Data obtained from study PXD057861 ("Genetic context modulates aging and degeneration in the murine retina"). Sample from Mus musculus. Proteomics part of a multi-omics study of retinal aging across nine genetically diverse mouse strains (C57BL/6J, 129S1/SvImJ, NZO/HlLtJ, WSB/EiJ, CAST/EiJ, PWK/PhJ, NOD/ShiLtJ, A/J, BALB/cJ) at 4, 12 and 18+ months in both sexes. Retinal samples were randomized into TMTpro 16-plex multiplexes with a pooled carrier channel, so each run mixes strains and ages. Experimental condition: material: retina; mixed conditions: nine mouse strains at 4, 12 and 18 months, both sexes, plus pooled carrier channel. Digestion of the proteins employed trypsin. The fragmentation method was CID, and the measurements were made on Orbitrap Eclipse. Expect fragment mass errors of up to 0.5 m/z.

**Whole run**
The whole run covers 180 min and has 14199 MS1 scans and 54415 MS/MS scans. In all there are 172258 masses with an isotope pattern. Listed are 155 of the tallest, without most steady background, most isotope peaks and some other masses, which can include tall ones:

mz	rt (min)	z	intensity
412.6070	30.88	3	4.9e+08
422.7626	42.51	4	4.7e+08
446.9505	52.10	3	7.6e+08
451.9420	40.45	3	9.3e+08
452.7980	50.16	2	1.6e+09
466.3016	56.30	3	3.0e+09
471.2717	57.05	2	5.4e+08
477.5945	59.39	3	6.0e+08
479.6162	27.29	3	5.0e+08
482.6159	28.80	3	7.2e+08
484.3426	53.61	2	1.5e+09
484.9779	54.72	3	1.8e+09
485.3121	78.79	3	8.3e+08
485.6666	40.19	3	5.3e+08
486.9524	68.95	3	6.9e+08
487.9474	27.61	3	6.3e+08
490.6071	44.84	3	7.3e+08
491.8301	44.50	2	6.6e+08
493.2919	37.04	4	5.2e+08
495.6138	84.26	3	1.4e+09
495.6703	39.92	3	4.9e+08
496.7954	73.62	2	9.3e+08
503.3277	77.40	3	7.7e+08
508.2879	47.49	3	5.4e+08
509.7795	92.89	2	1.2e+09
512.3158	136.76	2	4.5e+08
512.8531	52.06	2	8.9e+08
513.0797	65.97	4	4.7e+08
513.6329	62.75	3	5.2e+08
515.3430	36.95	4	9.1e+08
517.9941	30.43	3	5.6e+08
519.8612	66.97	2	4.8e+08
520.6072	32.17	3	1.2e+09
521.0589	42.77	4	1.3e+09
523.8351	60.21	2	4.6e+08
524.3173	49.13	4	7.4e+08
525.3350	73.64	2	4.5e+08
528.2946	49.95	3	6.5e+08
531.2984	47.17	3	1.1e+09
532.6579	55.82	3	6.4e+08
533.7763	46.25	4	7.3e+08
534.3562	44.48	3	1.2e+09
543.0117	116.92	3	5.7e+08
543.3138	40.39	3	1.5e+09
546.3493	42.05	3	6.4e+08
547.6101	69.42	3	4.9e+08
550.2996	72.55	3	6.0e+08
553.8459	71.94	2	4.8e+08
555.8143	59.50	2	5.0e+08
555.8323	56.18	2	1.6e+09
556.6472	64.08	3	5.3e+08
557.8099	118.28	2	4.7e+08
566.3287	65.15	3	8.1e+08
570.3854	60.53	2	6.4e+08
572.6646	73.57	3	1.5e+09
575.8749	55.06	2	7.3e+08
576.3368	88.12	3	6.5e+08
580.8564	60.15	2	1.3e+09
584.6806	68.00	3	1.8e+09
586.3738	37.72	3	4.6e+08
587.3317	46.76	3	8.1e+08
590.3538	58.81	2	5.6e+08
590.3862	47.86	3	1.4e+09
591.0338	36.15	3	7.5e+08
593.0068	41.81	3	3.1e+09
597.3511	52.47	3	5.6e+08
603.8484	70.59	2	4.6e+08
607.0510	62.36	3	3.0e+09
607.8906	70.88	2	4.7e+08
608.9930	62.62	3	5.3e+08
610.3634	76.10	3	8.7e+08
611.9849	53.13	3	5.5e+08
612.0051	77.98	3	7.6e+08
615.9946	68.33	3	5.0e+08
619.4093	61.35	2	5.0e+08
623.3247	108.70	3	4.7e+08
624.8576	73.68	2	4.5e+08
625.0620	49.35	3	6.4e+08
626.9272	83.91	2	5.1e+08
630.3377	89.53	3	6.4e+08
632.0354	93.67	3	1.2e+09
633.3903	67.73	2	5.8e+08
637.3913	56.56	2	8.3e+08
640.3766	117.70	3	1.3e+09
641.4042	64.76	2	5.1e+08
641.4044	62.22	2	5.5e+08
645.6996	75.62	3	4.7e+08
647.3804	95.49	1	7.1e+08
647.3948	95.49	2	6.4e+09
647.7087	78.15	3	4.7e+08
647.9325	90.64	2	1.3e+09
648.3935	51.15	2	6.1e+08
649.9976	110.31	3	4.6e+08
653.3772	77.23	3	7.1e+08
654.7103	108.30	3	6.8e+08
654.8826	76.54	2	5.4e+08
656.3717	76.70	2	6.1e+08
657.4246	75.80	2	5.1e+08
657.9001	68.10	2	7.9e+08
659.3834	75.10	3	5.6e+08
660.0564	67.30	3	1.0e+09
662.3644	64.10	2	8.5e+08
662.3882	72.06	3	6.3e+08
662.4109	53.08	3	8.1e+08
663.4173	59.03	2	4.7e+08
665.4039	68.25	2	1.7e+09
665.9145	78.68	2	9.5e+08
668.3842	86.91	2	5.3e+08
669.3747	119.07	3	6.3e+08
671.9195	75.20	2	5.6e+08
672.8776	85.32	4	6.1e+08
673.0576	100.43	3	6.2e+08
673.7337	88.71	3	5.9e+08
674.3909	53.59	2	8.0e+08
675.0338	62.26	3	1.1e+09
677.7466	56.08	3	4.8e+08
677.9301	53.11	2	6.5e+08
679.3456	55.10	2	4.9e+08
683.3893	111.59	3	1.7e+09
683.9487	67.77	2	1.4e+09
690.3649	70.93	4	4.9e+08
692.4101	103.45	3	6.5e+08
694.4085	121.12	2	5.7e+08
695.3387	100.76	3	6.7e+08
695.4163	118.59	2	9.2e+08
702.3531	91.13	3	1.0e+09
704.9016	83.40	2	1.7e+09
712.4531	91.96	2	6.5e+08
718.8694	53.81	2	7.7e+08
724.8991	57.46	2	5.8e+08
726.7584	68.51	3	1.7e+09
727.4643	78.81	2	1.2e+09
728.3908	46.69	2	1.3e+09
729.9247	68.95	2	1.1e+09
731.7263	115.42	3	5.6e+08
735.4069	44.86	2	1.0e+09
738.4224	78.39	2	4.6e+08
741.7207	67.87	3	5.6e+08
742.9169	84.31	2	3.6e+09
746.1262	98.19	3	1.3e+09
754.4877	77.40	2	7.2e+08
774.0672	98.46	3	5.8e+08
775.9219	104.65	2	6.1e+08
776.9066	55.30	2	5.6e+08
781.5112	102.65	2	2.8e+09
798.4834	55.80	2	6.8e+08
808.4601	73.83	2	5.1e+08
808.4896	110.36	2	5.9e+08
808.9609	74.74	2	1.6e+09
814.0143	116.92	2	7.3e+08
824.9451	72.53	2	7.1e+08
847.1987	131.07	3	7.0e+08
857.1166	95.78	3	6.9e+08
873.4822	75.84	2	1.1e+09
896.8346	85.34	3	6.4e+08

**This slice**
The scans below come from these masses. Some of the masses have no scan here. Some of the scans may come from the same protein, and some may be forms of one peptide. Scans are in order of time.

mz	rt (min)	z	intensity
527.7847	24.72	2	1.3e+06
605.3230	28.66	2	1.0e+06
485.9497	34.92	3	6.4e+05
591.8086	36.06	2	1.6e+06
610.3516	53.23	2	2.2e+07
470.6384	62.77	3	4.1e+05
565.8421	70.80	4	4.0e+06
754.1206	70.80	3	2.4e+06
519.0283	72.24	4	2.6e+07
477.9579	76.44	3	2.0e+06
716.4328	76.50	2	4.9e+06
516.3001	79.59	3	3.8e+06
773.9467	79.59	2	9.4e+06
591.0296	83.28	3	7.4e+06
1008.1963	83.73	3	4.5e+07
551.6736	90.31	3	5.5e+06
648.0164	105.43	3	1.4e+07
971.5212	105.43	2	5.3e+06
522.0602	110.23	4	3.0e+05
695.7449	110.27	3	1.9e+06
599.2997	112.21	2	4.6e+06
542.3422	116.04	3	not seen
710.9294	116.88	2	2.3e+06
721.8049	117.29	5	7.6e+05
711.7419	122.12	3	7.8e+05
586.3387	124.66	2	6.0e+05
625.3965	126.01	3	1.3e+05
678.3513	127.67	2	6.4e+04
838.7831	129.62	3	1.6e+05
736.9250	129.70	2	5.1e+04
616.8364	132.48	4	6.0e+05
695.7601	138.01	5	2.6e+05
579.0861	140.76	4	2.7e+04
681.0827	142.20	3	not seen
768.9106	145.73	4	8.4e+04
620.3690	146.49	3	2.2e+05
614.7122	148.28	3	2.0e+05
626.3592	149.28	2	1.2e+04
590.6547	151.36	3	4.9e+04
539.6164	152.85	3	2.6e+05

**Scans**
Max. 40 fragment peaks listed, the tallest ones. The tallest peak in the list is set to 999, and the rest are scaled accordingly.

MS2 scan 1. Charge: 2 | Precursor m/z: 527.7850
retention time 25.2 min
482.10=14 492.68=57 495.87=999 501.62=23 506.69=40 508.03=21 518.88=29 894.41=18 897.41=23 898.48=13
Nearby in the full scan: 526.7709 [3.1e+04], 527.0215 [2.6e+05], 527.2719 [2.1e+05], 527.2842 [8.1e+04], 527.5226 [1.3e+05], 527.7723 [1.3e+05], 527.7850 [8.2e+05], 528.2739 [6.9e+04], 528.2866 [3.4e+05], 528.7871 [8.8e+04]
Fragment annotation: no ion series assigned
Possible sequences: unassigned

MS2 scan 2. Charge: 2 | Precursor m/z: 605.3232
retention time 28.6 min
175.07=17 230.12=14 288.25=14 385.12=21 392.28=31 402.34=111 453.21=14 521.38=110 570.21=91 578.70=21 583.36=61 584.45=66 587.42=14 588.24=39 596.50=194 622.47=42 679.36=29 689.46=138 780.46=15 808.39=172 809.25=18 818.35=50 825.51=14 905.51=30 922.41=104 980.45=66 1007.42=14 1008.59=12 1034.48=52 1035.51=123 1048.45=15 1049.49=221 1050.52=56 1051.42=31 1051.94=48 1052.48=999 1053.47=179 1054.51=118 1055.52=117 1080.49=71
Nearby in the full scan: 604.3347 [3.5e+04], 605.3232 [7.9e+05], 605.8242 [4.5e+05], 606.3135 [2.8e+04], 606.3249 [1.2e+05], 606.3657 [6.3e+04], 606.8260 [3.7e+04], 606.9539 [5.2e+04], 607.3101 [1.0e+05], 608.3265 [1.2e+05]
Fragment annotation: y1 at 175.07 | y2 at 288.25 | y3 at 402.34 | y5 at 588.24 | y6 at 689.46 | y7 at 818.35 | b1 at 392.28 | b2 at 521.38 | b3 at 622.47 | b4 at 679.36 | b5 at 808.39 | b6 at 922.41 | b7 at 1035.51 | y3-NH3 at 385.12 | y5-H2O at 570.21 | b6-NH3 at 905.51 | p-H2O++ at 596.50 | b5 isotope at 809.25
Possible sequences:
  [TMTpro]-SETGENIR | secure, 99%
Source protein: Stress-70 protein, mitochondrial (Hspa9, P38647)

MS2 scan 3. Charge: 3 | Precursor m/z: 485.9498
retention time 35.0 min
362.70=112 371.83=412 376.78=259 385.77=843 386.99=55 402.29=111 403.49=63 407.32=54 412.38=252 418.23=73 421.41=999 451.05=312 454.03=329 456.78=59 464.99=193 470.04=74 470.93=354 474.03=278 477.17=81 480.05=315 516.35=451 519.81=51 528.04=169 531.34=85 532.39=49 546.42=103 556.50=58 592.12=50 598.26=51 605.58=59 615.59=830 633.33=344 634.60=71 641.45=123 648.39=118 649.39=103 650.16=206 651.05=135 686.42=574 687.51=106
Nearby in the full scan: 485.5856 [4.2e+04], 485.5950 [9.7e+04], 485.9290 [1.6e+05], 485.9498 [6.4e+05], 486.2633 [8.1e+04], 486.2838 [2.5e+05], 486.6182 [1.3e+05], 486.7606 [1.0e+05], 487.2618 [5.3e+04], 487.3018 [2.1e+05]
Fragment annotation: y4 at 402.29 | y5 at 516.35 | y7 at 686.42 | y11++ at 519.81 | b1 at 418.23 | b3 at 546.42 | b4 at 633.33 | b5++ at 385.77 | b6++ at 421.41 | b7++ at 470.93 | b8++ at 528.04 | b9++ at 556.50 | b11++ at 641.45 | y8++ or b6-H2O++ at 412.38 | p-H2O+++ at 480.05 | y7 isotope at 687.51
Possible sequences:
  [TMTpro]-IAGSHAVNGVAR | secure, 99%
Source protein: Glycogen phosphorylase, muscle form (Pygm, Q9WUB3)

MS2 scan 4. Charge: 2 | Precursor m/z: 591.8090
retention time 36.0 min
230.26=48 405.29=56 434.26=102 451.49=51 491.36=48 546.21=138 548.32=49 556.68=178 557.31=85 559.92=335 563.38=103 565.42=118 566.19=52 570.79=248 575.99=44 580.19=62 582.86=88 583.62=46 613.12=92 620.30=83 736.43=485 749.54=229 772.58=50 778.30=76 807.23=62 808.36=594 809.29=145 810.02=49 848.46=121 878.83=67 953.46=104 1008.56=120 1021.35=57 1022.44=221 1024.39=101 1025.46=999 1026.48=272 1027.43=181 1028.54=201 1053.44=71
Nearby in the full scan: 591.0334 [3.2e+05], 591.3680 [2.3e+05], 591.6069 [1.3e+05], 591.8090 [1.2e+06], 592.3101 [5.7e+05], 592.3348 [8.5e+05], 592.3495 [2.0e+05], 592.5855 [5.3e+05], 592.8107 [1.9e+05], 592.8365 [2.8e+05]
Fragment annotation: y3 at 434.26 | y4 at 563.38 | b2 at 491.36 | b3 at 620.30 | b4 at 749.54 | b5 at 848.46 | b6 at 1008.56 | y4-NH3 at 546.21 | p-H2O++ at 582.86
Possible sequences:
  [TMTpro]-SVEEVC[Carbamidomethyl]R | favoured, 75%
Source protein: Sodium/potassium-transporting ATPase subunit alpha-3 (Atp1a3, Q6PIC6), if the peptide is right

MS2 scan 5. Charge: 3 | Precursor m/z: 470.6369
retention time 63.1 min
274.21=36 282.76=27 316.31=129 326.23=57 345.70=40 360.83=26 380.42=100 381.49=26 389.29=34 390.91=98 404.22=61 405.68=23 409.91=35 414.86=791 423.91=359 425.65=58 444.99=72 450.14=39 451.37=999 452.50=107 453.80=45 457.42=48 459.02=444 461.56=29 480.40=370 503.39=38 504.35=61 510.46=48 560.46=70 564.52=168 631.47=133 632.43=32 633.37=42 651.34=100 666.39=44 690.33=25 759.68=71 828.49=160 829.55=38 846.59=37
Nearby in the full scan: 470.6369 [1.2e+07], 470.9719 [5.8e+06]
Fragment annotation: y1 at 451.37 | y2 at 564.52 | y3 at 651.34 | b1 at 404.22 | b2 at 503.39 | b3 at 560.46 | b4 at 631.47 | b4++ at 316.31 | b5 at 759.68 | b5++ at 380.42 | b6 at 846.59 | b6++ at 423.91 | b7++ at 480.40 | b6-H2O at 828.49 | b6-H2O++ at 414.86 | y1 isotope at 452.50 | b4 isotope at 632.43
Possible sequences:
  [TMTpro]-VVGAQSLK[TMTpro] | secure, 99%
Source protein: 6-phosphogluconate dehydrogenase, decarboxylating (Pgd, Q9DCD0)

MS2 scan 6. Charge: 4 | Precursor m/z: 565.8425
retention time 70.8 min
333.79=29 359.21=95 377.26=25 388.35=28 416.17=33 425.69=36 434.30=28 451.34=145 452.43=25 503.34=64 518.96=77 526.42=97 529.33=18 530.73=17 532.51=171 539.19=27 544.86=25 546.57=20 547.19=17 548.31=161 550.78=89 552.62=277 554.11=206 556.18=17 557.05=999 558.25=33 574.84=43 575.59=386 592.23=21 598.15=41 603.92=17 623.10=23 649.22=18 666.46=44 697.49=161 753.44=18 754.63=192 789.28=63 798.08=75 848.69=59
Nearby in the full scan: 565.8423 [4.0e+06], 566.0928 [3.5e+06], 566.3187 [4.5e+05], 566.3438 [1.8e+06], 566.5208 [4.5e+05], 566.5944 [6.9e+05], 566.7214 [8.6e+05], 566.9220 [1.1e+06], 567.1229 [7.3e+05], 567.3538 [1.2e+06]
Fragment annotation: y1 at 451.34 | y3 at 666.46 | y3++ at 333.79 | y4++ at 377.26 | b4++ at 518.96 | b5++ at 575.59 | b7++ at 697.49 | b8++ at 754.63 | b9++ at 798.08 | b10++ at 848.69 | y2-NH3 at 548.31 | y1 isotope at 452.43
Possible sequences:
  [TMTpro]-K[TMTpro]VAEIPFNSTNK[TMTpro] | secure, 99%
Source protein: Sodium/potassium-transporting ATPase subunit alpha-3 (Atp1a3, Q6PIC6) (or a close relative)

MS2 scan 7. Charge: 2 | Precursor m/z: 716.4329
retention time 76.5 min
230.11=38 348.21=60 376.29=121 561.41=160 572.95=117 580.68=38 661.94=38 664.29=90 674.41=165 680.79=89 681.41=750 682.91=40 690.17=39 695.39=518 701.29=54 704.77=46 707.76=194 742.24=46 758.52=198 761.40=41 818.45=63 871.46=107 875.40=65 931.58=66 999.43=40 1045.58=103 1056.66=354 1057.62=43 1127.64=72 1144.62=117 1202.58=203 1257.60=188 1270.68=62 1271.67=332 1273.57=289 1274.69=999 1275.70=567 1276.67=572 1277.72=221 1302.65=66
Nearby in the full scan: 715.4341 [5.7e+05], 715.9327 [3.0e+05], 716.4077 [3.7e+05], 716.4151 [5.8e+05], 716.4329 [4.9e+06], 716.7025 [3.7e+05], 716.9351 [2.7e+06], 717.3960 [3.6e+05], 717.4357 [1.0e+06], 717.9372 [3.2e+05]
Fragment annotation: y7 at 758.52 | y8 at 871.46 | y10 at 1056.66 | b1 at 376.29 | b3 at 561.41 | b4 at 674.41 | b5 at 761.40 | b6 at 818.45 | b7 at 931.58 | b8 at 1045.58 | b9 at 1144.62 | b9-NH3 at 1127.64 | a1 at 348.21 | p-H2O++ at 707.76 | y10 isotope at 1057.62
Possible sequences:
  [TMTpro]-AGQISGLNVLR | secure, 99%
Source protein: Stress-70 protein, mitochondrial (Hspa9, P38647)

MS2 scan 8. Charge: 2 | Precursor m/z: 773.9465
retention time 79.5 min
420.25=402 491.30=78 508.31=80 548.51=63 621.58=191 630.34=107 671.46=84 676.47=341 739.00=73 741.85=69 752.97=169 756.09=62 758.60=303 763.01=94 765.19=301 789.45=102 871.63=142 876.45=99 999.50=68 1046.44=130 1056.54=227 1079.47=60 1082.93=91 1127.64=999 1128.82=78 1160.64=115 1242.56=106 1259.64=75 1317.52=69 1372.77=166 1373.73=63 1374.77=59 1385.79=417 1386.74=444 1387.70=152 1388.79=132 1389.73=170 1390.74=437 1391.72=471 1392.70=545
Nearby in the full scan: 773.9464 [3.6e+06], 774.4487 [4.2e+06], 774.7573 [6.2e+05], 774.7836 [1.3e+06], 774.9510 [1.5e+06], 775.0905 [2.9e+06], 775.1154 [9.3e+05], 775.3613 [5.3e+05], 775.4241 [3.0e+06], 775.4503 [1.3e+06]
Against scan 7, the neutral mass is about 115.03 Da heavier. Shared peaks include that scan's y7, y8 and y10. Moved by the same mass: scan 7's b1 to 491.30 (b2 here), b3 to 676.47 (b4 here), b4 to 789.45 (b5 here), b5 to 876.45 (b6 here), b7 to 1046.44 (b8 here).
Fragment annotation: y6 at 671.46 | y7 at 758.60 | y8 at 871.63 | y9 at 999.50 | y10 at 1056.54 | y11 at 1127.64 | b1 at 420.25 | b2 at 491.30 | b4 at 676.47 | b5 at 789.45 | b6 at 876.45 | b8 at 1046.44 | b9 at 1160.64 | b10 at 1259.64 | b11 at 1372.77 | p-H2O++ at 765.19 | y11 isotope at 1128.82 | b11 isotope at 1373.73
Possible sequences:
  [TMTpro]-DAGQISGLNVLR | secure, 99%
Source protein: Stress-70 protein, mitochondrial (Hspa9, P38647)

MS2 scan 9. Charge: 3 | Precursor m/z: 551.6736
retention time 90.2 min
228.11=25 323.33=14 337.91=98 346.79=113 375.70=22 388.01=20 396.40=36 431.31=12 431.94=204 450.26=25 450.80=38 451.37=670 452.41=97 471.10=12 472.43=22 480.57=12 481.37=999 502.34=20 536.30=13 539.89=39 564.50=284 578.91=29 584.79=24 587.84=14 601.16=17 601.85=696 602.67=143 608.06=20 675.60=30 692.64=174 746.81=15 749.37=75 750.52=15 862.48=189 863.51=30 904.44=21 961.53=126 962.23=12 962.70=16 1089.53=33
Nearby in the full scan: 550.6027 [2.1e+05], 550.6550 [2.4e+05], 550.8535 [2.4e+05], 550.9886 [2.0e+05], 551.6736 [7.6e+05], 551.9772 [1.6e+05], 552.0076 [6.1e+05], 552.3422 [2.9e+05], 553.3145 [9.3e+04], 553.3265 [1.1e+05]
Fragment annotation: y1 at 451.37 | y2 at 564.50 | y3 at 692.64 | y3++ at 346.79 | y4++ at 396.40 | y5 at 904.44 | b4 at 749.37 | b5 at 862.48 | b5++ at 431.94 | b6 at 961.53 | b6++ at 481.37 | b7 at 1089.53 | b8++ at 601.85 | b6-H2O++ at 472.43 | y1 isotope at 452.41 | b4 isotope at 750.52 | b5 isotope at 863.51
Possible sequences:
  [TMTpro]-SEIDLVQIK[TMTpro] | probable, 90%
Source protein: Annexin A7 (Anxa7, Q07076)

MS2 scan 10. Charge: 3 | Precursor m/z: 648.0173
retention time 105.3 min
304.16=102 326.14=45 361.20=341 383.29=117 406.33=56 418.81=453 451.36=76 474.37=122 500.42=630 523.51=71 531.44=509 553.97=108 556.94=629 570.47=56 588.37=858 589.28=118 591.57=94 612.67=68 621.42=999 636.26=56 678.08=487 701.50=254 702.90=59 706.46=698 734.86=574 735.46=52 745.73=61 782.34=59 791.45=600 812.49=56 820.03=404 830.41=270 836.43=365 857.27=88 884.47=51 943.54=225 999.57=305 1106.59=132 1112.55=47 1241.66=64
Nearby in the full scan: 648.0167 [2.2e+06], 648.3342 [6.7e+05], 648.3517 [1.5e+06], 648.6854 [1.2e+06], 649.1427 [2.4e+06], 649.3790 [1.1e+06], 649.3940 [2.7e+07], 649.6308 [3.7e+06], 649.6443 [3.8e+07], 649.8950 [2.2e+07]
Fragment annotation: y2 at 304.16 | y3 at 361.20 | y4 at 474.37 | y5 at 531.44 | y6 at 588.37 | y8 at 830.41 | y9 at 943.54 | y10 at 1106.59 | y10++ at 553.97 | b2 at 523.51 | b4++ at 383.29 | b5 at 836.43 | b5++ at 418.81 | b6 at 999.57 | b6++ at 500.42 | b7 at 1112.55 | b7++ at 556.94 | b8 at 1241.66 | b8++ at 621.42 | b9++ at 678.08 | b10++ at 706.46 | b11++ at 734.86 | b12++ at 791.45 | b13++ at 820.03 | b14++ at 884.47 | y8-H2O at 812.49 | y7 or y13-H2O++ at 701.50
Possible sequences:
  [TMTpro]-AFQNAYLELGGLGER | secure, 99%
Source protein: Sodium/potassium-transporting ATPase subunit alpha-3 (Atp1a3, Q6PIC6) (or a close relative)

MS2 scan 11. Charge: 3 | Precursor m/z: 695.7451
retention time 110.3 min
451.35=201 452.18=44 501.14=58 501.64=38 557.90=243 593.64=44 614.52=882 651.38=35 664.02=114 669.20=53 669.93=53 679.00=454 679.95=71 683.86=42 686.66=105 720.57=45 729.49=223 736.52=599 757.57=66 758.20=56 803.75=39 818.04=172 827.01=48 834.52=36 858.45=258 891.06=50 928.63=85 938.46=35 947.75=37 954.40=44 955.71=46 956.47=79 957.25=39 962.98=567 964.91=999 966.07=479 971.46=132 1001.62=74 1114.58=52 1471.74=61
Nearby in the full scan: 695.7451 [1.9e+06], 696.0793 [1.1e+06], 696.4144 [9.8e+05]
Fragment annotation: y1 at 451.35 | y3 at 729.49 | y4 at 858.45 | y5 at 971.46 | y11++ at 834.52 | b6 at 1001.62 | b6++ at 501.64 | b7 at 1114.58 | b7++ at 557.90 | b9++ at 679.00 | b10 at 1471.74 | b10++ at 736.52 | b11++ at 818.04 | b4-NH3 at 757.57 | b9-H2O++ at 669.93 | y2 or b8++ at 614.52 | y1 isotope at 452.18
Possible sequences:
  [TMTpro]-LREAVQLLEDYK[TMTpro] | secure, 99%
Source protein: Sideroflexin-5 (Sfxn5, Q925N0)

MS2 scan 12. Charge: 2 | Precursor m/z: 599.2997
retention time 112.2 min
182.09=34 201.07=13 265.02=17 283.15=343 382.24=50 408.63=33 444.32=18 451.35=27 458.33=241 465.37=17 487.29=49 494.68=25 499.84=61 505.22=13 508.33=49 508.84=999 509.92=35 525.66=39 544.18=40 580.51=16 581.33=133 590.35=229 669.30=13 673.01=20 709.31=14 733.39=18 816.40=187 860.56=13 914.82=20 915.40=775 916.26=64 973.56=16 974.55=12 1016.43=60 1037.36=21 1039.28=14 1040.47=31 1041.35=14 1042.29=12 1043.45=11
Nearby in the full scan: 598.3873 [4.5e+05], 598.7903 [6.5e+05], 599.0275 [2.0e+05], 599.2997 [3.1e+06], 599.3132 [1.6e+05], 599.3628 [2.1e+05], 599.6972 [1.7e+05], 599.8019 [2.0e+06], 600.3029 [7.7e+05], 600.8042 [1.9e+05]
Fragment annotation: y1 at 182.09 | y2 at 283.15 | y3 at 382.24 | b3 at 669.30 | b4 at 816.40 | b5 at 915.40 | b6 at 1016.43 | p-H2O++ at 590.35 | b5 isotope at 916.26
Possible sequences:
  [TMTpro]-C[Carbamidomethyl]FGFVTY | secure, 98%
Source protein: Heterogeneous nuclear ribonucleoprotein A0 (Hnrnpa0, Q9CX86)

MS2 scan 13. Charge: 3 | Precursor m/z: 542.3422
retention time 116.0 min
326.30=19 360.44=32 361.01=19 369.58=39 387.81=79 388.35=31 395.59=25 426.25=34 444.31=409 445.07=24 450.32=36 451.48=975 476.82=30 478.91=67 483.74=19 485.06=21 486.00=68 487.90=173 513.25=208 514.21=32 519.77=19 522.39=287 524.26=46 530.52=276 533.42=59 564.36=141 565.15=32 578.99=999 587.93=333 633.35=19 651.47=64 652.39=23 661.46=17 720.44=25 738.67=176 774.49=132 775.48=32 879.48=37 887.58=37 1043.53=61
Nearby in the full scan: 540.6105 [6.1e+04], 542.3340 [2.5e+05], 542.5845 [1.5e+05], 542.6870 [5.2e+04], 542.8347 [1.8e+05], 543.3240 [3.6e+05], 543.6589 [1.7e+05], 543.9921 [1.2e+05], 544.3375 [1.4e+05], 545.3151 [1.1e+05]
Fragment annotation: y1 at 451.48 | y2 at 564.36 | y3 at 651.47 | y4 at 738.67 | y5++ at 426.25 | b3 at 661.46 | b4 at 774.49 | b4++ at 387.81 | b5 at 887.58 | b5++ at 444.31 | b6++ at 487.90 | b8++ at 587.93 | y4-H2O at 720.44 | b6-H2O++ at 478.91 | b7-H2O++ at 522.39 | b8-H2O++ at 578.99 | y3 isotope at 652.39 | b4 isotope at 775.48
Possible sequences:
  [TMTpro]-LENIISSLK[TMTpro] | secure, 99%
Source protein: Intermembrane lipid transfer protein VPS13A (Vps13a, Q5H8C4)

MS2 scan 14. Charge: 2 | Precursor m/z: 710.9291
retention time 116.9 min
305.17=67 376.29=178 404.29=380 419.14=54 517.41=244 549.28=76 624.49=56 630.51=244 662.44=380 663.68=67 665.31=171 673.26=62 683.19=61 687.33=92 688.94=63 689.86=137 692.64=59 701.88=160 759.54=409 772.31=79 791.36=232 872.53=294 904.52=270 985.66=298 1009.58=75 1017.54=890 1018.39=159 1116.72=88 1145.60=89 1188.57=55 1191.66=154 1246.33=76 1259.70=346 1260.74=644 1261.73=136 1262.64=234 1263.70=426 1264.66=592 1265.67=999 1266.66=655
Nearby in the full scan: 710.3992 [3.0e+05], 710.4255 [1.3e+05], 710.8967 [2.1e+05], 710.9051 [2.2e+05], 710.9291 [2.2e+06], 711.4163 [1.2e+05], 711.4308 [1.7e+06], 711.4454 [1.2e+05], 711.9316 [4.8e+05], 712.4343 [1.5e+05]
Fragment annotation: y4 at 549.28 | y5 at 662.44 | y6 at 791.36 | y7 at 904.52 | y8 at 1017.54 | b1 at 404.29 | b2 at 517.41 | b3 at 630.51 | b4 at 759.54 | b5 at 872.53 | b6 at 985.66 | b7 at 1145.60 | y3-NH3 at 419.14 | a1 at 376.29 | p-H2O++ at 701.88 | y8 isotope at 1018.39
Possible sequences:
  [TMTpro]-VLIEILC[Carbamidomethyl]TR | secure, 99%
Source protein: Annexin A7 (Anxa7, Q07076)

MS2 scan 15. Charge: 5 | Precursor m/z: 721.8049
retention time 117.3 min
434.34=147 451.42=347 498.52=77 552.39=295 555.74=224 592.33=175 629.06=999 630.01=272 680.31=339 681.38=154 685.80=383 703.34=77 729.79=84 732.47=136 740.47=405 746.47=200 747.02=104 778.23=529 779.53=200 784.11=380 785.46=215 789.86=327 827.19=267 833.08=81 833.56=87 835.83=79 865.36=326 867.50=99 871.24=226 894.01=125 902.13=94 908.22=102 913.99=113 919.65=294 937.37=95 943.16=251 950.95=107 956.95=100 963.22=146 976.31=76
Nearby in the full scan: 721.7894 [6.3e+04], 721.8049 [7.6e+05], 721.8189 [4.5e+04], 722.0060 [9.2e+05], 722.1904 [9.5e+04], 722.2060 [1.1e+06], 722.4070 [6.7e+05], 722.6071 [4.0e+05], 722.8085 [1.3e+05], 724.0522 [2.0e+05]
Fragment annotation: y1 at 451.42 | y2 at 552.39 | y3 at 680.31 | y4 at 779.53 | y19+++ at 784.11 | y20+++ at 833.08 | b3 at 592.33 | b5 at 867.50 | b6++ at 498.52 | b8++ at 629.06 | b4-NH3 at 703.34 | y1-NH3 or b5++ at 434.34 | y3 isotope at 681.38
Possible sequences:
  [TMTpro]-TSVQFQNFLPTVVHPGDLQTQLAVQTK[TMTpro] | probable, 90%
Source protein: AP-2 complex subunit alpha-1 (Ap2a1, P17426)

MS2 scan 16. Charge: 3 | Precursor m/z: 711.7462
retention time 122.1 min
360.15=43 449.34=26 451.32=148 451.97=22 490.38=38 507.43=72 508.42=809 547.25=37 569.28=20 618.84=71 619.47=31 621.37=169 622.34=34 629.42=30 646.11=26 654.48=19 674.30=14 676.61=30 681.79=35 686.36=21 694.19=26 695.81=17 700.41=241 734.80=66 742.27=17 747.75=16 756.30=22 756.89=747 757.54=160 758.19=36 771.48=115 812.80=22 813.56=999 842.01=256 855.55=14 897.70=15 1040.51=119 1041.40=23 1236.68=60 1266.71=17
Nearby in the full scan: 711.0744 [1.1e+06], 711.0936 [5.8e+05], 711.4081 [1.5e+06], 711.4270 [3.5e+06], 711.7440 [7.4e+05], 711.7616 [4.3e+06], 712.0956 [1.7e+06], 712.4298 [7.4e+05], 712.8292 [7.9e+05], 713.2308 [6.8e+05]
Fragment annotation: y1 at 451.32 | y2 at 508.42 | y3 at 621.37 | y5++ at 449.34 | y7++ at 547.25 | y10++ at 681.79 | b4 at 771.48 | b7 at 1040.51 | b8++ at 569.28 | b9 at 1236.68 | b9++ at 618.84 | b10++ at 700.41 | b11++ at 756.89 | b12++ at 813.56 | y2-H2O at 490.38 | y3 isotope at 622.34 | b7 isotope at 1041.40
Possible sequences:
  [TMTpro]-FVGYPGDPVYLLGK[TMTpro] | secure, 99%
Source protein: Anoctamin-6 (Ano6, Q6P9J9)

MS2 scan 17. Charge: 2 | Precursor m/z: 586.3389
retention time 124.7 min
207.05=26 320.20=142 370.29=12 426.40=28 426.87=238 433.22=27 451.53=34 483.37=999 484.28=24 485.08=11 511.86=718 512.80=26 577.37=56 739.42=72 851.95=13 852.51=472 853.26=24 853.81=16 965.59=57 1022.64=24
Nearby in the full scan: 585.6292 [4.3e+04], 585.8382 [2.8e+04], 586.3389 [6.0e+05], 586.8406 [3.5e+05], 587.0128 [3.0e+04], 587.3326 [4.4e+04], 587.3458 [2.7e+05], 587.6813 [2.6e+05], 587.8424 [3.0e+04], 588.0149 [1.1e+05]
Fragment annotation: y2 at 207.05 | y3 at 320.20 | y4 at 433.22 | b4 at 739.42 | b5 at 852.51 | b5++ at 426.87 | b6 at 965.59 | b7 at 1022.64 | p-H2O++ at 577.37
Possible sequences:
  [TMTpro]-YSALIIGM | secure, 99%
Source protein: ATP synthase F(0) complex subunit e, mitochondrial (Atp5me, Q06185)

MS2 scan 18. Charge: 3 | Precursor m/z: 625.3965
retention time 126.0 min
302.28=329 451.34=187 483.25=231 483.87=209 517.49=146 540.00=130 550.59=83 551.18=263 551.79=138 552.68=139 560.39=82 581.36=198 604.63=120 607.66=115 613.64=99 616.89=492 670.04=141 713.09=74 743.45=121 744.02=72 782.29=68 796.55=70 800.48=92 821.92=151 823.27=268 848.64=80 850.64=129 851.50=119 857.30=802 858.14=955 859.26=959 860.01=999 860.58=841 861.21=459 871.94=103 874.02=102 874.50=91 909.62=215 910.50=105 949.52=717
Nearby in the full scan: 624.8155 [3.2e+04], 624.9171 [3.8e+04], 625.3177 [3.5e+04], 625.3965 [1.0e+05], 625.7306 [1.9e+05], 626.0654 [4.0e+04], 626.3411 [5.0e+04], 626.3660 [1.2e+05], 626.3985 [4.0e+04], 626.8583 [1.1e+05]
Fragment annotation: y6 at 796.55 | y7 at 909.62 | b3++ at 483.25 | b4++ at 540.00 | b5++ at 613.64 | b6++ at 670.04 | b7++ at 743.45 | b8++ at 800.48 | b5-H2O++ at 604.63 | b2 or b9++ at 850.64 | y7 isotope at 910.50
Possible sequences:
  [TMTpro]-LK[TMTpro]DIFLFITR | probable, 90%
Source protein: Sister chromatid cohesion protein PDS5 homolog A (Pds5a, Q6A026)

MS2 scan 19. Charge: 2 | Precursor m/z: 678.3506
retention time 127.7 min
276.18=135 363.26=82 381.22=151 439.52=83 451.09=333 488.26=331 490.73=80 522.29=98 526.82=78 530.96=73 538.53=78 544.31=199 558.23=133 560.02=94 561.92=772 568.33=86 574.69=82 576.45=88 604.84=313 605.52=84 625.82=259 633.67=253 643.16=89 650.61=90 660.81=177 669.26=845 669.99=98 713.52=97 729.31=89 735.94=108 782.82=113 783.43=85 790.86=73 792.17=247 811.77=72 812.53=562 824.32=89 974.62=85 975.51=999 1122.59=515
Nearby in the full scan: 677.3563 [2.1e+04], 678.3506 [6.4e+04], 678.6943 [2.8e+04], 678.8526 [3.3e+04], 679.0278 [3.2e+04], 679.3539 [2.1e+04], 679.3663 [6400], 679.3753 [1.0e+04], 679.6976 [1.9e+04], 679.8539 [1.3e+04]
Fragment annotation: y3 at 381.22 | y4 at 544.31 | b4 at 713.52 | b5 at 812.53 | b6 at 975.51 | b7 at 1122.59 | y3-H2O at 363.26 | a3 at 538.53 | p-H2O++ at 669.26
Possible sequences:
  [TMTpro]-GFGFVYFQS | secure, 99%
Source protein: Heterogeneous nuclear ribonucleoprotein A0 (Hnrnpa0, Q9CX86)

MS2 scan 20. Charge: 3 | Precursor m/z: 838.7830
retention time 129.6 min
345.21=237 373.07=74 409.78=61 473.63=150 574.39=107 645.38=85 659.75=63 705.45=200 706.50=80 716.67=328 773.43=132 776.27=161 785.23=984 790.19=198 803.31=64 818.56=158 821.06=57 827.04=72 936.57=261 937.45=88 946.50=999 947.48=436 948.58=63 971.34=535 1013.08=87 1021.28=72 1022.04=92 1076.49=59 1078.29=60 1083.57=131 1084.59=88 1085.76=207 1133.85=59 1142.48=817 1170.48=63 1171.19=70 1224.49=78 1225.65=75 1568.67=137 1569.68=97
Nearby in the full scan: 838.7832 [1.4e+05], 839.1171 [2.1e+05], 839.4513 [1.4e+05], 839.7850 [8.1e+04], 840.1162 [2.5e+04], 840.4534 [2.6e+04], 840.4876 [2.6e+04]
Fragment annotation: y3 at 345.21 | y5 at 574.39 | y6 at 645.38 | y7 at 773.43 | y8 at 936.57 | y9 at 1083.57 | y13 at 1568.67 | y13++ at 785.23 | b4 at 705.45 | b5 at 818.56 | b5++ at 409.78 | b6 at 946.50 | b9++ at 659.75 | b10++ at 716.67 | b11++ at 790.19 | b14++ at 971.34 | b16++ at 1085.76 | b17++ at 1142.48 | b18++ at 1170.48 | b16-H2O++ at 1076.49 | b4 isotope at 706.50 | y8 isotope at 937.45 | b6 isotope at 947.48 | y9 isotope at 1084.59 | y13 isotope at 1569.68
Possible sequences:
  [TMTpro]-VTTVLQPC[Carbamidomethyl]DLFYQATQLGR | secure, 99%
Source protein: Intermembrane lipid transfer protein VPS13A (Vps13a, Q5H8C4)

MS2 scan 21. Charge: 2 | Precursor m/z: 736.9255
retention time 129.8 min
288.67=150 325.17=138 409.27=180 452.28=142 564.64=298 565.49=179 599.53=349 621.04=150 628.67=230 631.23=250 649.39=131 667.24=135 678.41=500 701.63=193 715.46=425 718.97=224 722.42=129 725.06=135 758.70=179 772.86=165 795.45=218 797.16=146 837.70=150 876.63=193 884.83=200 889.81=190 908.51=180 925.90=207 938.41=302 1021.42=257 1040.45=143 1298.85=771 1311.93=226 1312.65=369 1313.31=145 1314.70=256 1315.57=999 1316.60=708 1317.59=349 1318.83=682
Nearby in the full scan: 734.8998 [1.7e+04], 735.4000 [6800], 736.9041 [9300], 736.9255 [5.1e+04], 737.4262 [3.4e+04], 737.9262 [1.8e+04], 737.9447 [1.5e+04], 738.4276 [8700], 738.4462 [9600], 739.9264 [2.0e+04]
Fragment annotation: y7 at 795.45 | y8 at 908.51 | y9 at 1021.42 | b1 at 452.28 | b3 at 678.41 | b5 at 938.41 | b9 at 1298.85 | y6-NH3 at 631.23
Possible sequences:
  [TMTpro]-FLLFLTGSDR | secure, 99%
Source protein: Probable E3 ubiquitin-protein ligase HERC4 (Herc4, Q6PAV2)

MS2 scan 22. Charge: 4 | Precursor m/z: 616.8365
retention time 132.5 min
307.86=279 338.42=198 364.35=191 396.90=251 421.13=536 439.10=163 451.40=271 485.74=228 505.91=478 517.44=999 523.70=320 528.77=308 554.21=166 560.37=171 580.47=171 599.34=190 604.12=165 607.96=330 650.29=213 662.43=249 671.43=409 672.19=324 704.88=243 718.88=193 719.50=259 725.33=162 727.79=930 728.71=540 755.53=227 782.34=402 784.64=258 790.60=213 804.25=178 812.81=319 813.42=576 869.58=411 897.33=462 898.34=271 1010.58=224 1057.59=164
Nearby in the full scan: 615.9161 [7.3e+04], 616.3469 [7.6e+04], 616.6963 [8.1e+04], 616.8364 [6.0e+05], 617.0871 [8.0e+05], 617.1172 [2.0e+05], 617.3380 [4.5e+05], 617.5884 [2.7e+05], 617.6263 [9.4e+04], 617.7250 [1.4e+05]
Fragment annotation: y2 at 338.42 | y4 at 554.21 | y6 at 725.33 | y7 at 782.34 | y8 at 897.33 | y9 at 1010.58 | y9++ at 505.91 | y13++ at 704.88 | y14++ at 755.53 | y15++ at 812.81 | y16++ at 869.58 | b2 at 517.44 | b3++ at 307.86 | b10++ at 671.43 | b12++ at 784.64 | y5-H2O at 650.29 | b10-H2O++ at 662.43 | b11++ or b4 at 727.79 | y8 isotope at 898.34
Possible sequences:
  [TMTpro]-LVPLLDTGDIIIDGGNSEYR | secure, 99%
Source protein: 6-phosphogluconate dehydrogenase, decarboxylating (Pgd, Q9DCD0)

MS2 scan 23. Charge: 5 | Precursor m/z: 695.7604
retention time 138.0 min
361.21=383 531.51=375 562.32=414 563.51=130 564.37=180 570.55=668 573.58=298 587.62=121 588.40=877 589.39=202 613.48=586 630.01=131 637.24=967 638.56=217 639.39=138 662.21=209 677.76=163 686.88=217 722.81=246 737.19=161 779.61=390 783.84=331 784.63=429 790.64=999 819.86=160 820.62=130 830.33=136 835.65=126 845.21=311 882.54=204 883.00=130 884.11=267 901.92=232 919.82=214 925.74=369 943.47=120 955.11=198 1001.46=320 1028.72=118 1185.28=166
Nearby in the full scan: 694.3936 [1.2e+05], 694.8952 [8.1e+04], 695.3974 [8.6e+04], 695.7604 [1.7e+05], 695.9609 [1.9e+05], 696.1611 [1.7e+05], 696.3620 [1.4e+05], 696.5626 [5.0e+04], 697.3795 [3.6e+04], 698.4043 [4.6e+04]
Compared with scan 10, this peptide measures about 1532.74 Da heavier. The peaks in common include scan 10's y3, y5, y6, y8 and y9. Moved by the same mass, divided by the ion's charge: scan 10's b5++ to 1185.28 (b15++ here).
Fragment annotation: y3 at 361.21 | y5 at 531.51 | y6 at 588.40 | y8 at 830.33 | y9 at 943.47 | y14++ at 783.84 | y15++ at 819.86 | y16++ at 884.11 | y21+++ at 901.92 | b2 at 562.32 | b7++ at 573.58 | b10++ at 919.82 | b11++ at 955.11 | b12++ at 1028.72 | b15++ at 1185.28 | b2 isotope at 563.51 | y6 isotope at 589.39
Possible sequences:
  [TMTpro]-EQPLDEEMK[TMTpro]EAFQNAYLELGGLGER | secure, 99%
Source protein: Sodium/potassium-transporting ATPase subunit alpha-3 (Atp1a3, Q6PIC6)

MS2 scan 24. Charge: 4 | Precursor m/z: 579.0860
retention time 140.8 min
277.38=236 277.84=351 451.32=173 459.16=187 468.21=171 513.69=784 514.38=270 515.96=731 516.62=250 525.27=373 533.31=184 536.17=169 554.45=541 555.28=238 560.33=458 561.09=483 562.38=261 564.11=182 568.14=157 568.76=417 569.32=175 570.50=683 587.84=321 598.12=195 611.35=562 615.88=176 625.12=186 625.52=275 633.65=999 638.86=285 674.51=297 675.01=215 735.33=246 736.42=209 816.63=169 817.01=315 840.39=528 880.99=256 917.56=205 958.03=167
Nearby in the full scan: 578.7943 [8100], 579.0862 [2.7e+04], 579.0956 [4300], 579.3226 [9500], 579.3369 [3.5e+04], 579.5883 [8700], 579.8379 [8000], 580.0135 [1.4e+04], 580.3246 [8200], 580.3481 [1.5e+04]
Fragment annotation: y5 at 554.45 | y5++ at 277.84 | y6 at 611.35 | y11++ at 533.31 | y12++ at 598.12 | y13++ at 633.65 | b4 at 735.33 | b10++ at 674.51 | b13++ at 816.63 | b15++ at 880.99 | b17++ at 958.03 | b3-H2O at 570.50 | b6-H2O at 917.56 | a3 at 560.33 | y5 isotope at 555.28
Possible sequences:
  [TMTpro]-VLAFLSLAEVGQVAGPGPQR | probable, 90%
Source protein: Cullin-associated NEDD8-dissociated protein 2 (Cand2, Q6ZQ73)

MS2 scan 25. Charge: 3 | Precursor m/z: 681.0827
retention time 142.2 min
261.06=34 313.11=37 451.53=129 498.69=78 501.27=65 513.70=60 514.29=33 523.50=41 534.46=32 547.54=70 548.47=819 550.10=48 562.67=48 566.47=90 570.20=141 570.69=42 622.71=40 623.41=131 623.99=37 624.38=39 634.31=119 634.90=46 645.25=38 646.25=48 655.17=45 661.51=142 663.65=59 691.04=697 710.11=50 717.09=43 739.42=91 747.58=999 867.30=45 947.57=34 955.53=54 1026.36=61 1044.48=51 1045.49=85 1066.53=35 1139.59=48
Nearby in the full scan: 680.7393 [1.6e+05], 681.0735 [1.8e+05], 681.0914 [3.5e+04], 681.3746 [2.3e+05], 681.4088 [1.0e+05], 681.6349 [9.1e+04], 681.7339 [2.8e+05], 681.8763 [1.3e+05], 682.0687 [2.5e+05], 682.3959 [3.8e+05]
Fragment annotation: y1 at 451.53 | y2 at 548.47 | y3 at 661.51 | b2 at 523.50 | b6 at 955.53 | b8 at 1139.59 | b8++ at 570.20 | b9++ at 634.31 | b10++ at 691.04 | b11++ at 747.58
Possible sequences:
  [TMTpro]-AFLGDFALQLLPK[TMTpro] | secure, 99%
Source protein: E3 ubiquitin-protein ligase SHPRH (Shprh, Q7TPQ3)

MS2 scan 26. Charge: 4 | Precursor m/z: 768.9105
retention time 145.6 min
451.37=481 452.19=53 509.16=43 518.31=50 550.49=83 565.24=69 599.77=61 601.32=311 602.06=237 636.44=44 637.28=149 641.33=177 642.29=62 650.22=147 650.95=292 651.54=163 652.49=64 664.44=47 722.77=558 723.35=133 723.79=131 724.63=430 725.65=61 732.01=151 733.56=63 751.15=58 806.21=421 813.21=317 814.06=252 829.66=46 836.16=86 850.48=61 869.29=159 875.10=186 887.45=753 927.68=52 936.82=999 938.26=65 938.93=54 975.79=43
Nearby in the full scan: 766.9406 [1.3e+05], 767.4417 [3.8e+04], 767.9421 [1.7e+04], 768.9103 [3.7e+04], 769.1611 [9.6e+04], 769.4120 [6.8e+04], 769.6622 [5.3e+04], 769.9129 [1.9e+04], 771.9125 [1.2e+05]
Fragment annotation: y1 at 451.37 | y2 at 550.49 | y3 at 637.28 | y10++ at 724.63 | y11++ at 806.21 | y13++ at 938.26 | b10++ at 732.01 | b11++ at 813.21 | y4-NH3 at 733.56 | b13-H2O++ at 927.68 | y5 or b13++ at 936.82 | y1 isotope at 452.19
Possible sequences:
  [TMTpro]-ASTDLQDYTYYFVPAPWLSVK[TMTpro] | secure, 99%
Source protein: AP-2 complex subunit alpha-1 (Ap2a1, P17426) (or a close relative)

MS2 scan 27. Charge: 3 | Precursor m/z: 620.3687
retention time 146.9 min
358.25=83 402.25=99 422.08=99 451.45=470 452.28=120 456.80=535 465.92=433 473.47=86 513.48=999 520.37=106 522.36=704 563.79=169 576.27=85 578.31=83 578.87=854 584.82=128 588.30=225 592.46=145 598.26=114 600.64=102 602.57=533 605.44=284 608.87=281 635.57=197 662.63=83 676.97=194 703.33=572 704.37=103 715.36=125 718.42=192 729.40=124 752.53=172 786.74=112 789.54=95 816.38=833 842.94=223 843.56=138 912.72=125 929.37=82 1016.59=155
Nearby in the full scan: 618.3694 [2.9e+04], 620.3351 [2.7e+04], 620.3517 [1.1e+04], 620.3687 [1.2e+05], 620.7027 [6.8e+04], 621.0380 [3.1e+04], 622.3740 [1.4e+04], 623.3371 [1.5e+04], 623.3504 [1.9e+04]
Fragment annotation: y3 at 402.25 | y5 at 588.30 | y6 at 703.33 | y7 at 816.38 | y8 at 929.37 | y9 at 1016.59 | b4 at 715.36 | b5 at 843.56 | b7++ at 522.36 | b8++ at 578.87 | b11++ at 729.40 | b12++ at 786.74 | b13++ at 842.94 | b7-H2O++ at 513.48 | y6 isotope at 704.37
Possible sequences:
  [TMTpro]-IALLQSLLDDANLR | secure, 99%
Source protein: Protein Hook homolog 3 (Hook3, Q8BUK6)

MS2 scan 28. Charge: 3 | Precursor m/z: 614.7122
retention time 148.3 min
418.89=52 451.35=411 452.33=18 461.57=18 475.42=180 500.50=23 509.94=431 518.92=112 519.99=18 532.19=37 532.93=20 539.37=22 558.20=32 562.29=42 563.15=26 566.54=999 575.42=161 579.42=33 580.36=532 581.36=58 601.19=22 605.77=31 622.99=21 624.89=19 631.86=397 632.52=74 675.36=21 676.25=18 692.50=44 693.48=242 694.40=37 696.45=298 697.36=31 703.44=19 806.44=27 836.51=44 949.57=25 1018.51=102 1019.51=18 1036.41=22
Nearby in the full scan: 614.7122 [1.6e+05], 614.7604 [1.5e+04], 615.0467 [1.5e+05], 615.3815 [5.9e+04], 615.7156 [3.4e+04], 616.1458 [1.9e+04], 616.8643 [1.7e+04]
Fragment annotation: y1 at 451.35 | y2 at 580.36 | y3 at 693.48 | y4 at 806.44 | y7++ at 539.37 | b5 at 836.51 | b5++ at 418.89 | b6 at 949.57 | b6++ at 475.42 | b7++ at 518.92 | b8++ at 575.42 | b9++ at 631.86 | y2-H2O at 562.29 | y3-H2O at 675.36 | b7-H2O++ at 509.94 | b8-H2O++ at 566.54 | b9-H2O++ at 622.99 | y2 isotope at 581.36 | y3 isotope at 694.40
Possible sequences:
  [TMTpro]-FAEIALSLLEK[TMTpro] | secure, 99%
Source protein: Isoform 2 of Long-chain-fatty-acid--CoA ligase 6 (Acsl6, Q91WC3-2) (or a close relative)

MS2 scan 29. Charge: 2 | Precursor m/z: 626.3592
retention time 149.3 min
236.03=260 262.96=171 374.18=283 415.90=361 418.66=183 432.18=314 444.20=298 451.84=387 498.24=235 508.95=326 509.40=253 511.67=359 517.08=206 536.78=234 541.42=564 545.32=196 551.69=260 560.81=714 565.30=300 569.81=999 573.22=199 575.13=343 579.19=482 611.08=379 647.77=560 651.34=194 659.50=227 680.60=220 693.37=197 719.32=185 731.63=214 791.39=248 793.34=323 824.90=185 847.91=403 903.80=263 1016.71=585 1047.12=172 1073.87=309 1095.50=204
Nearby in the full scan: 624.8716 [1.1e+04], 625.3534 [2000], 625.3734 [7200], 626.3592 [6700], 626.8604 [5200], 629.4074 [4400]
Fragment annotation: y2 at 236.03 | y5 at 575.13 | b5 at 903.80 | b6 at 1016.71 | b7 at 1073.87 | b3-H2O at 659.50
Possible sequences:
  [TMTpro]-MLQLILGC[Carbamidomethyl] | uncertain, 60%
Source protein: Protein Hook homolog 3 (Hook3, Q8BUK6), if the peptide is right

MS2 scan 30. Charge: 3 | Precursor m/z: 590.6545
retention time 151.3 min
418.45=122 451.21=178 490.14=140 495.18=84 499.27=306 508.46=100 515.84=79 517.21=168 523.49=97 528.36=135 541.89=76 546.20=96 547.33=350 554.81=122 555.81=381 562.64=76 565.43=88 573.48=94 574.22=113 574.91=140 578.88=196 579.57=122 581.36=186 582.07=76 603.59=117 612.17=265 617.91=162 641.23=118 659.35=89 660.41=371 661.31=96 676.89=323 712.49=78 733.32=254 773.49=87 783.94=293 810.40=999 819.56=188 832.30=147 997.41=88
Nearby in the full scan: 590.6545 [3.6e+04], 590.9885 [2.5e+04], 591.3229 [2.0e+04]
Fragment annotation: y4 at 418.45 | y5 at 547.33 | y6 at 660.41 | y7 at 773.49 | b6 at 997.41 | b6++ at 499.27 | b7++ at 555.81 | b9++ at 676.89 | b10++ at 733.32 | b11++ at 783.94 | b12++ at 819.56 | b8-H2O++ at 603.59 | b12-H2O++ at 810.40 | y6 isotope at 661.31
Possible sequences:
  [TMTpro]-TELDSFLIEITAN | probable, 90%
Source protein: 6-phosphogluconate dehydrogenase, decarboxylating (Pgd, Q9DCD0)

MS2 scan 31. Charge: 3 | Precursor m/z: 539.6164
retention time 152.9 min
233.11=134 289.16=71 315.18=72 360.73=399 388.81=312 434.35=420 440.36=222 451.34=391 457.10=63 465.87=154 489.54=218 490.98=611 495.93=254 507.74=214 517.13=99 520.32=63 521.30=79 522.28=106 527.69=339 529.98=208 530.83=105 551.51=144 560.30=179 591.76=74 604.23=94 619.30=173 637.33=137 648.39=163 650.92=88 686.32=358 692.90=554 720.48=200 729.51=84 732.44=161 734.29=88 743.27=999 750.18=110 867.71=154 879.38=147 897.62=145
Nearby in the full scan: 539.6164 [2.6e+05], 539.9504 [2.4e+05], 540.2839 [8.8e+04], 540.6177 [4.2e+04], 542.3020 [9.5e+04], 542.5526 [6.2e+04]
Fragment annotation: y2 at 233.11 | y5 at 522.28 | y6 at 637.33 | y8 at 897.62 | b2 at 489.54 | b3 at 560.30 | b4 at 720.48 | b5 at 867.71 | b5++ at 434.35 | b6++ at 490.98 | b10++ at 692.90 | b11++ at 743.27 | y9-H2O++ at 520.32 | b9-H2O++ at 648.39
Possible sequences:
  [TMTpro]-LAAC[Carbamidomethyl]FLDSMATL | secure, 99%
Source protein: Glycogen phosphorylase, muscle form (Pygm, Q9WUB3) (or a close relative)

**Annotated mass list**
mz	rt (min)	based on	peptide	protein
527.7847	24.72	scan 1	unlabelled	-
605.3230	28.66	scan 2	[TMTpro]-SETGENIR	Hspa9
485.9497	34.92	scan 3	[TMTpro]-IAGSHAVNGVAR	Pygm
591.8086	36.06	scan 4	[TMTpro]-SVEEVC[Carbamidomethyl]R (uncertain)	Atp1a3, if the peptide is right
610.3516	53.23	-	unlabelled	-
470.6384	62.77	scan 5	[TMTpro]-VVGAQSLK[TMTpro]	Pgd
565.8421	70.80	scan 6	[TMTpro]-K[TMTpro]VAEIPFNSTNK[TMTpro]	Atp1a3 (or a close relative)
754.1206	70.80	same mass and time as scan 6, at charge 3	[TMTpro]-K[TMTpro]VAEIPFNSTNK[TMTpro]	Atp1a3 (or a close relative)
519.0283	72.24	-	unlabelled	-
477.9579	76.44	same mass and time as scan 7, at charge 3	[TMTpro]-AGQISGLNVLR	Hspa9
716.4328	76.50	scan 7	[TMTpro]-AGQISGLNVLR	Hspa9
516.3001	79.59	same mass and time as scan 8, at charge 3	[TMTpro]-DAGQISGLNVLR	Hspa9
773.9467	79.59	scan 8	[TMTpro]-DAGQISGLNVLR	Hspa9
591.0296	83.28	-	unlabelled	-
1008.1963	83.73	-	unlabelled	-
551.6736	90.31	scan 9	[TMTpro]-SEIDLVQIK[TMTpro]	Anxa7
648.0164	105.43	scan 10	[TMTpro]-AFQNAYLELGGLGER	Atp1a3 (or a close relative)
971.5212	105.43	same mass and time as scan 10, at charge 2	[TMTpro]-AFQNAYLELGGLGER	Atp1a3 (or a close relative)
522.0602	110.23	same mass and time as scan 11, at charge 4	[TMTpro]-LREAVQLLEDYK[TMTpro]	Sfxn5
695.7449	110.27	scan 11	[TMTpro]-LREAVQLLEDYK[TMTpro]	Sfxn5
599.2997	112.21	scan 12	[TMTpro]-C[Carbamidomethyl]FGFVTY	Hnrnpa0
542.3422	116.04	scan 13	[TMTpro]-LENIISSLK[TMTpro]	Vps13a
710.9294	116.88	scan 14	[TMTpro]-VLIEILC[Carbamidomethyl]TR	Anxa7
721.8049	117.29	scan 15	[TMTpro]-TSVQFQNFLPTVVHPGDLQTQLAVQTK[TMTpro]	Ap2a1
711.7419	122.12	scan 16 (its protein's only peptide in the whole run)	[TMTpro]-FVGYPGDPVYLLGK[TMTpro]	Ano6 (rests on one peptide)
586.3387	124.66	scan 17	[TMTpro]-YSALIIGM	Atp5me
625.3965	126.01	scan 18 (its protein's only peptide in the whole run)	[TMTpro]-LK[TMTpro]DIFLFITR	Pds5a (rests on one peptide)
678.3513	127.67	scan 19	[TMTpro]-GFGFVYFQS	Hnrnpa0
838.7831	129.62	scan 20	[TMTpro]-VTTVLQPC[Carbamidomethyl]DLFYQATQLGR	Vps13a
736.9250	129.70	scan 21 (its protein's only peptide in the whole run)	[TMTpro]-FLLFLTGSDR	Herc4 (rests on one peptide)
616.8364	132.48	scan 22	[TMTpro]-LVPLLDTGDIIIDGGNSEYR	Pgd
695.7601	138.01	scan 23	[TMTpro]-EQPLDEEMK[TMTpro]EAFQNAYLELGGLGER	Atp1a3
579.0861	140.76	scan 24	[TMTpro]-VLAFLSLAEVGQVAGPGPQR	Cand2
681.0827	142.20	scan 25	[TMTpro]-AFLGDFALQLLPK[TMTpro]	Shprh
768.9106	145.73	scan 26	[TMTpro]-ASTDLQDYTYYFVPAPWLSVK[TMTpro]	Ap2a1 (or a close relative)
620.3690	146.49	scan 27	[TMTpro]-IALLQSLLDDANLR	Hook3
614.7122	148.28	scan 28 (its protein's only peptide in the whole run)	[TMTpro]-FAEIALSLLEK[TMTpro]	Acsl6 (or a close relative) (rests on one peptide)
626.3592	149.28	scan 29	[TMTpro]-MLQLILGC[Carbamidomethyl] (uncertain)	Hook3, if the peptide is right
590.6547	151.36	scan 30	[TMTpro]-TELDSFLIEITAN	Pgd
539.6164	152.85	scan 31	[TMTpro]-LAAC[Carbamidomethyl]FLDSMATL	Pygm (or a close relative)

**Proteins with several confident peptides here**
- Scans 2, 7 and 8: 3 peptides of Stress-70 protein, mitochondrial (Hspa9, P38647). These scans cover residues 207-218 and 627-634 of its 679 residues.
- Scans 3 and 31: 2 peptides of Glycogen phosphorylase, muscle form (Pygm, Q9WUB3). These scans cover residues 140-151 and 447-458 of its 842 residues. 1 of the peptides could also come from a close relative.
- Scans 5, 22 and 30: 3 peptides of 6-phosphogluconate dehydrogenase, decarboxylating (Pgd, Q9DCD0). These scans cover residues 52-59, 88-107 and 226-238 of its 483 residues.
- Scans 6, 10 and 23: 3 peptides of Sodium/potassium-transporting ATPase subunit alpha-3 (Atp1a3, Q6PIC6). These scans cover residues 466-477 and 517-541 of its 1013 residues. 2 of the peptides could also come from a close relative. Scan 4 may belong here too.
- Scans 9 and 14: 2 peptides of Annexin A7 (Anxa7, Q07076). These scans cover residues 254-262 and 422-430 of its 463 residues.
- Scans 12 and 19: 2 peptides of Heterogeneous nuclear ribonucleoprotein A0 (Hnrnpa0, Q9CX86). These scans cover residues 49-55 and 140-148 of its 305 residues.
- Scans 13 and 20: 2 peptides of Intermembrane lipid transfer protein VPS13A (Vps13a, Q5H8C4). These scans cover residues 1426-1434 and 1612-1630 of its 3166 residues.
- Scans 15 and 26: 2 peptides of AP-2 complex subunit alpha-1 (Ap2a1, P17426). These scans cover residues 240-260 and 784-810 of its 977 residues. 1 of the peptides could also come from a close relative.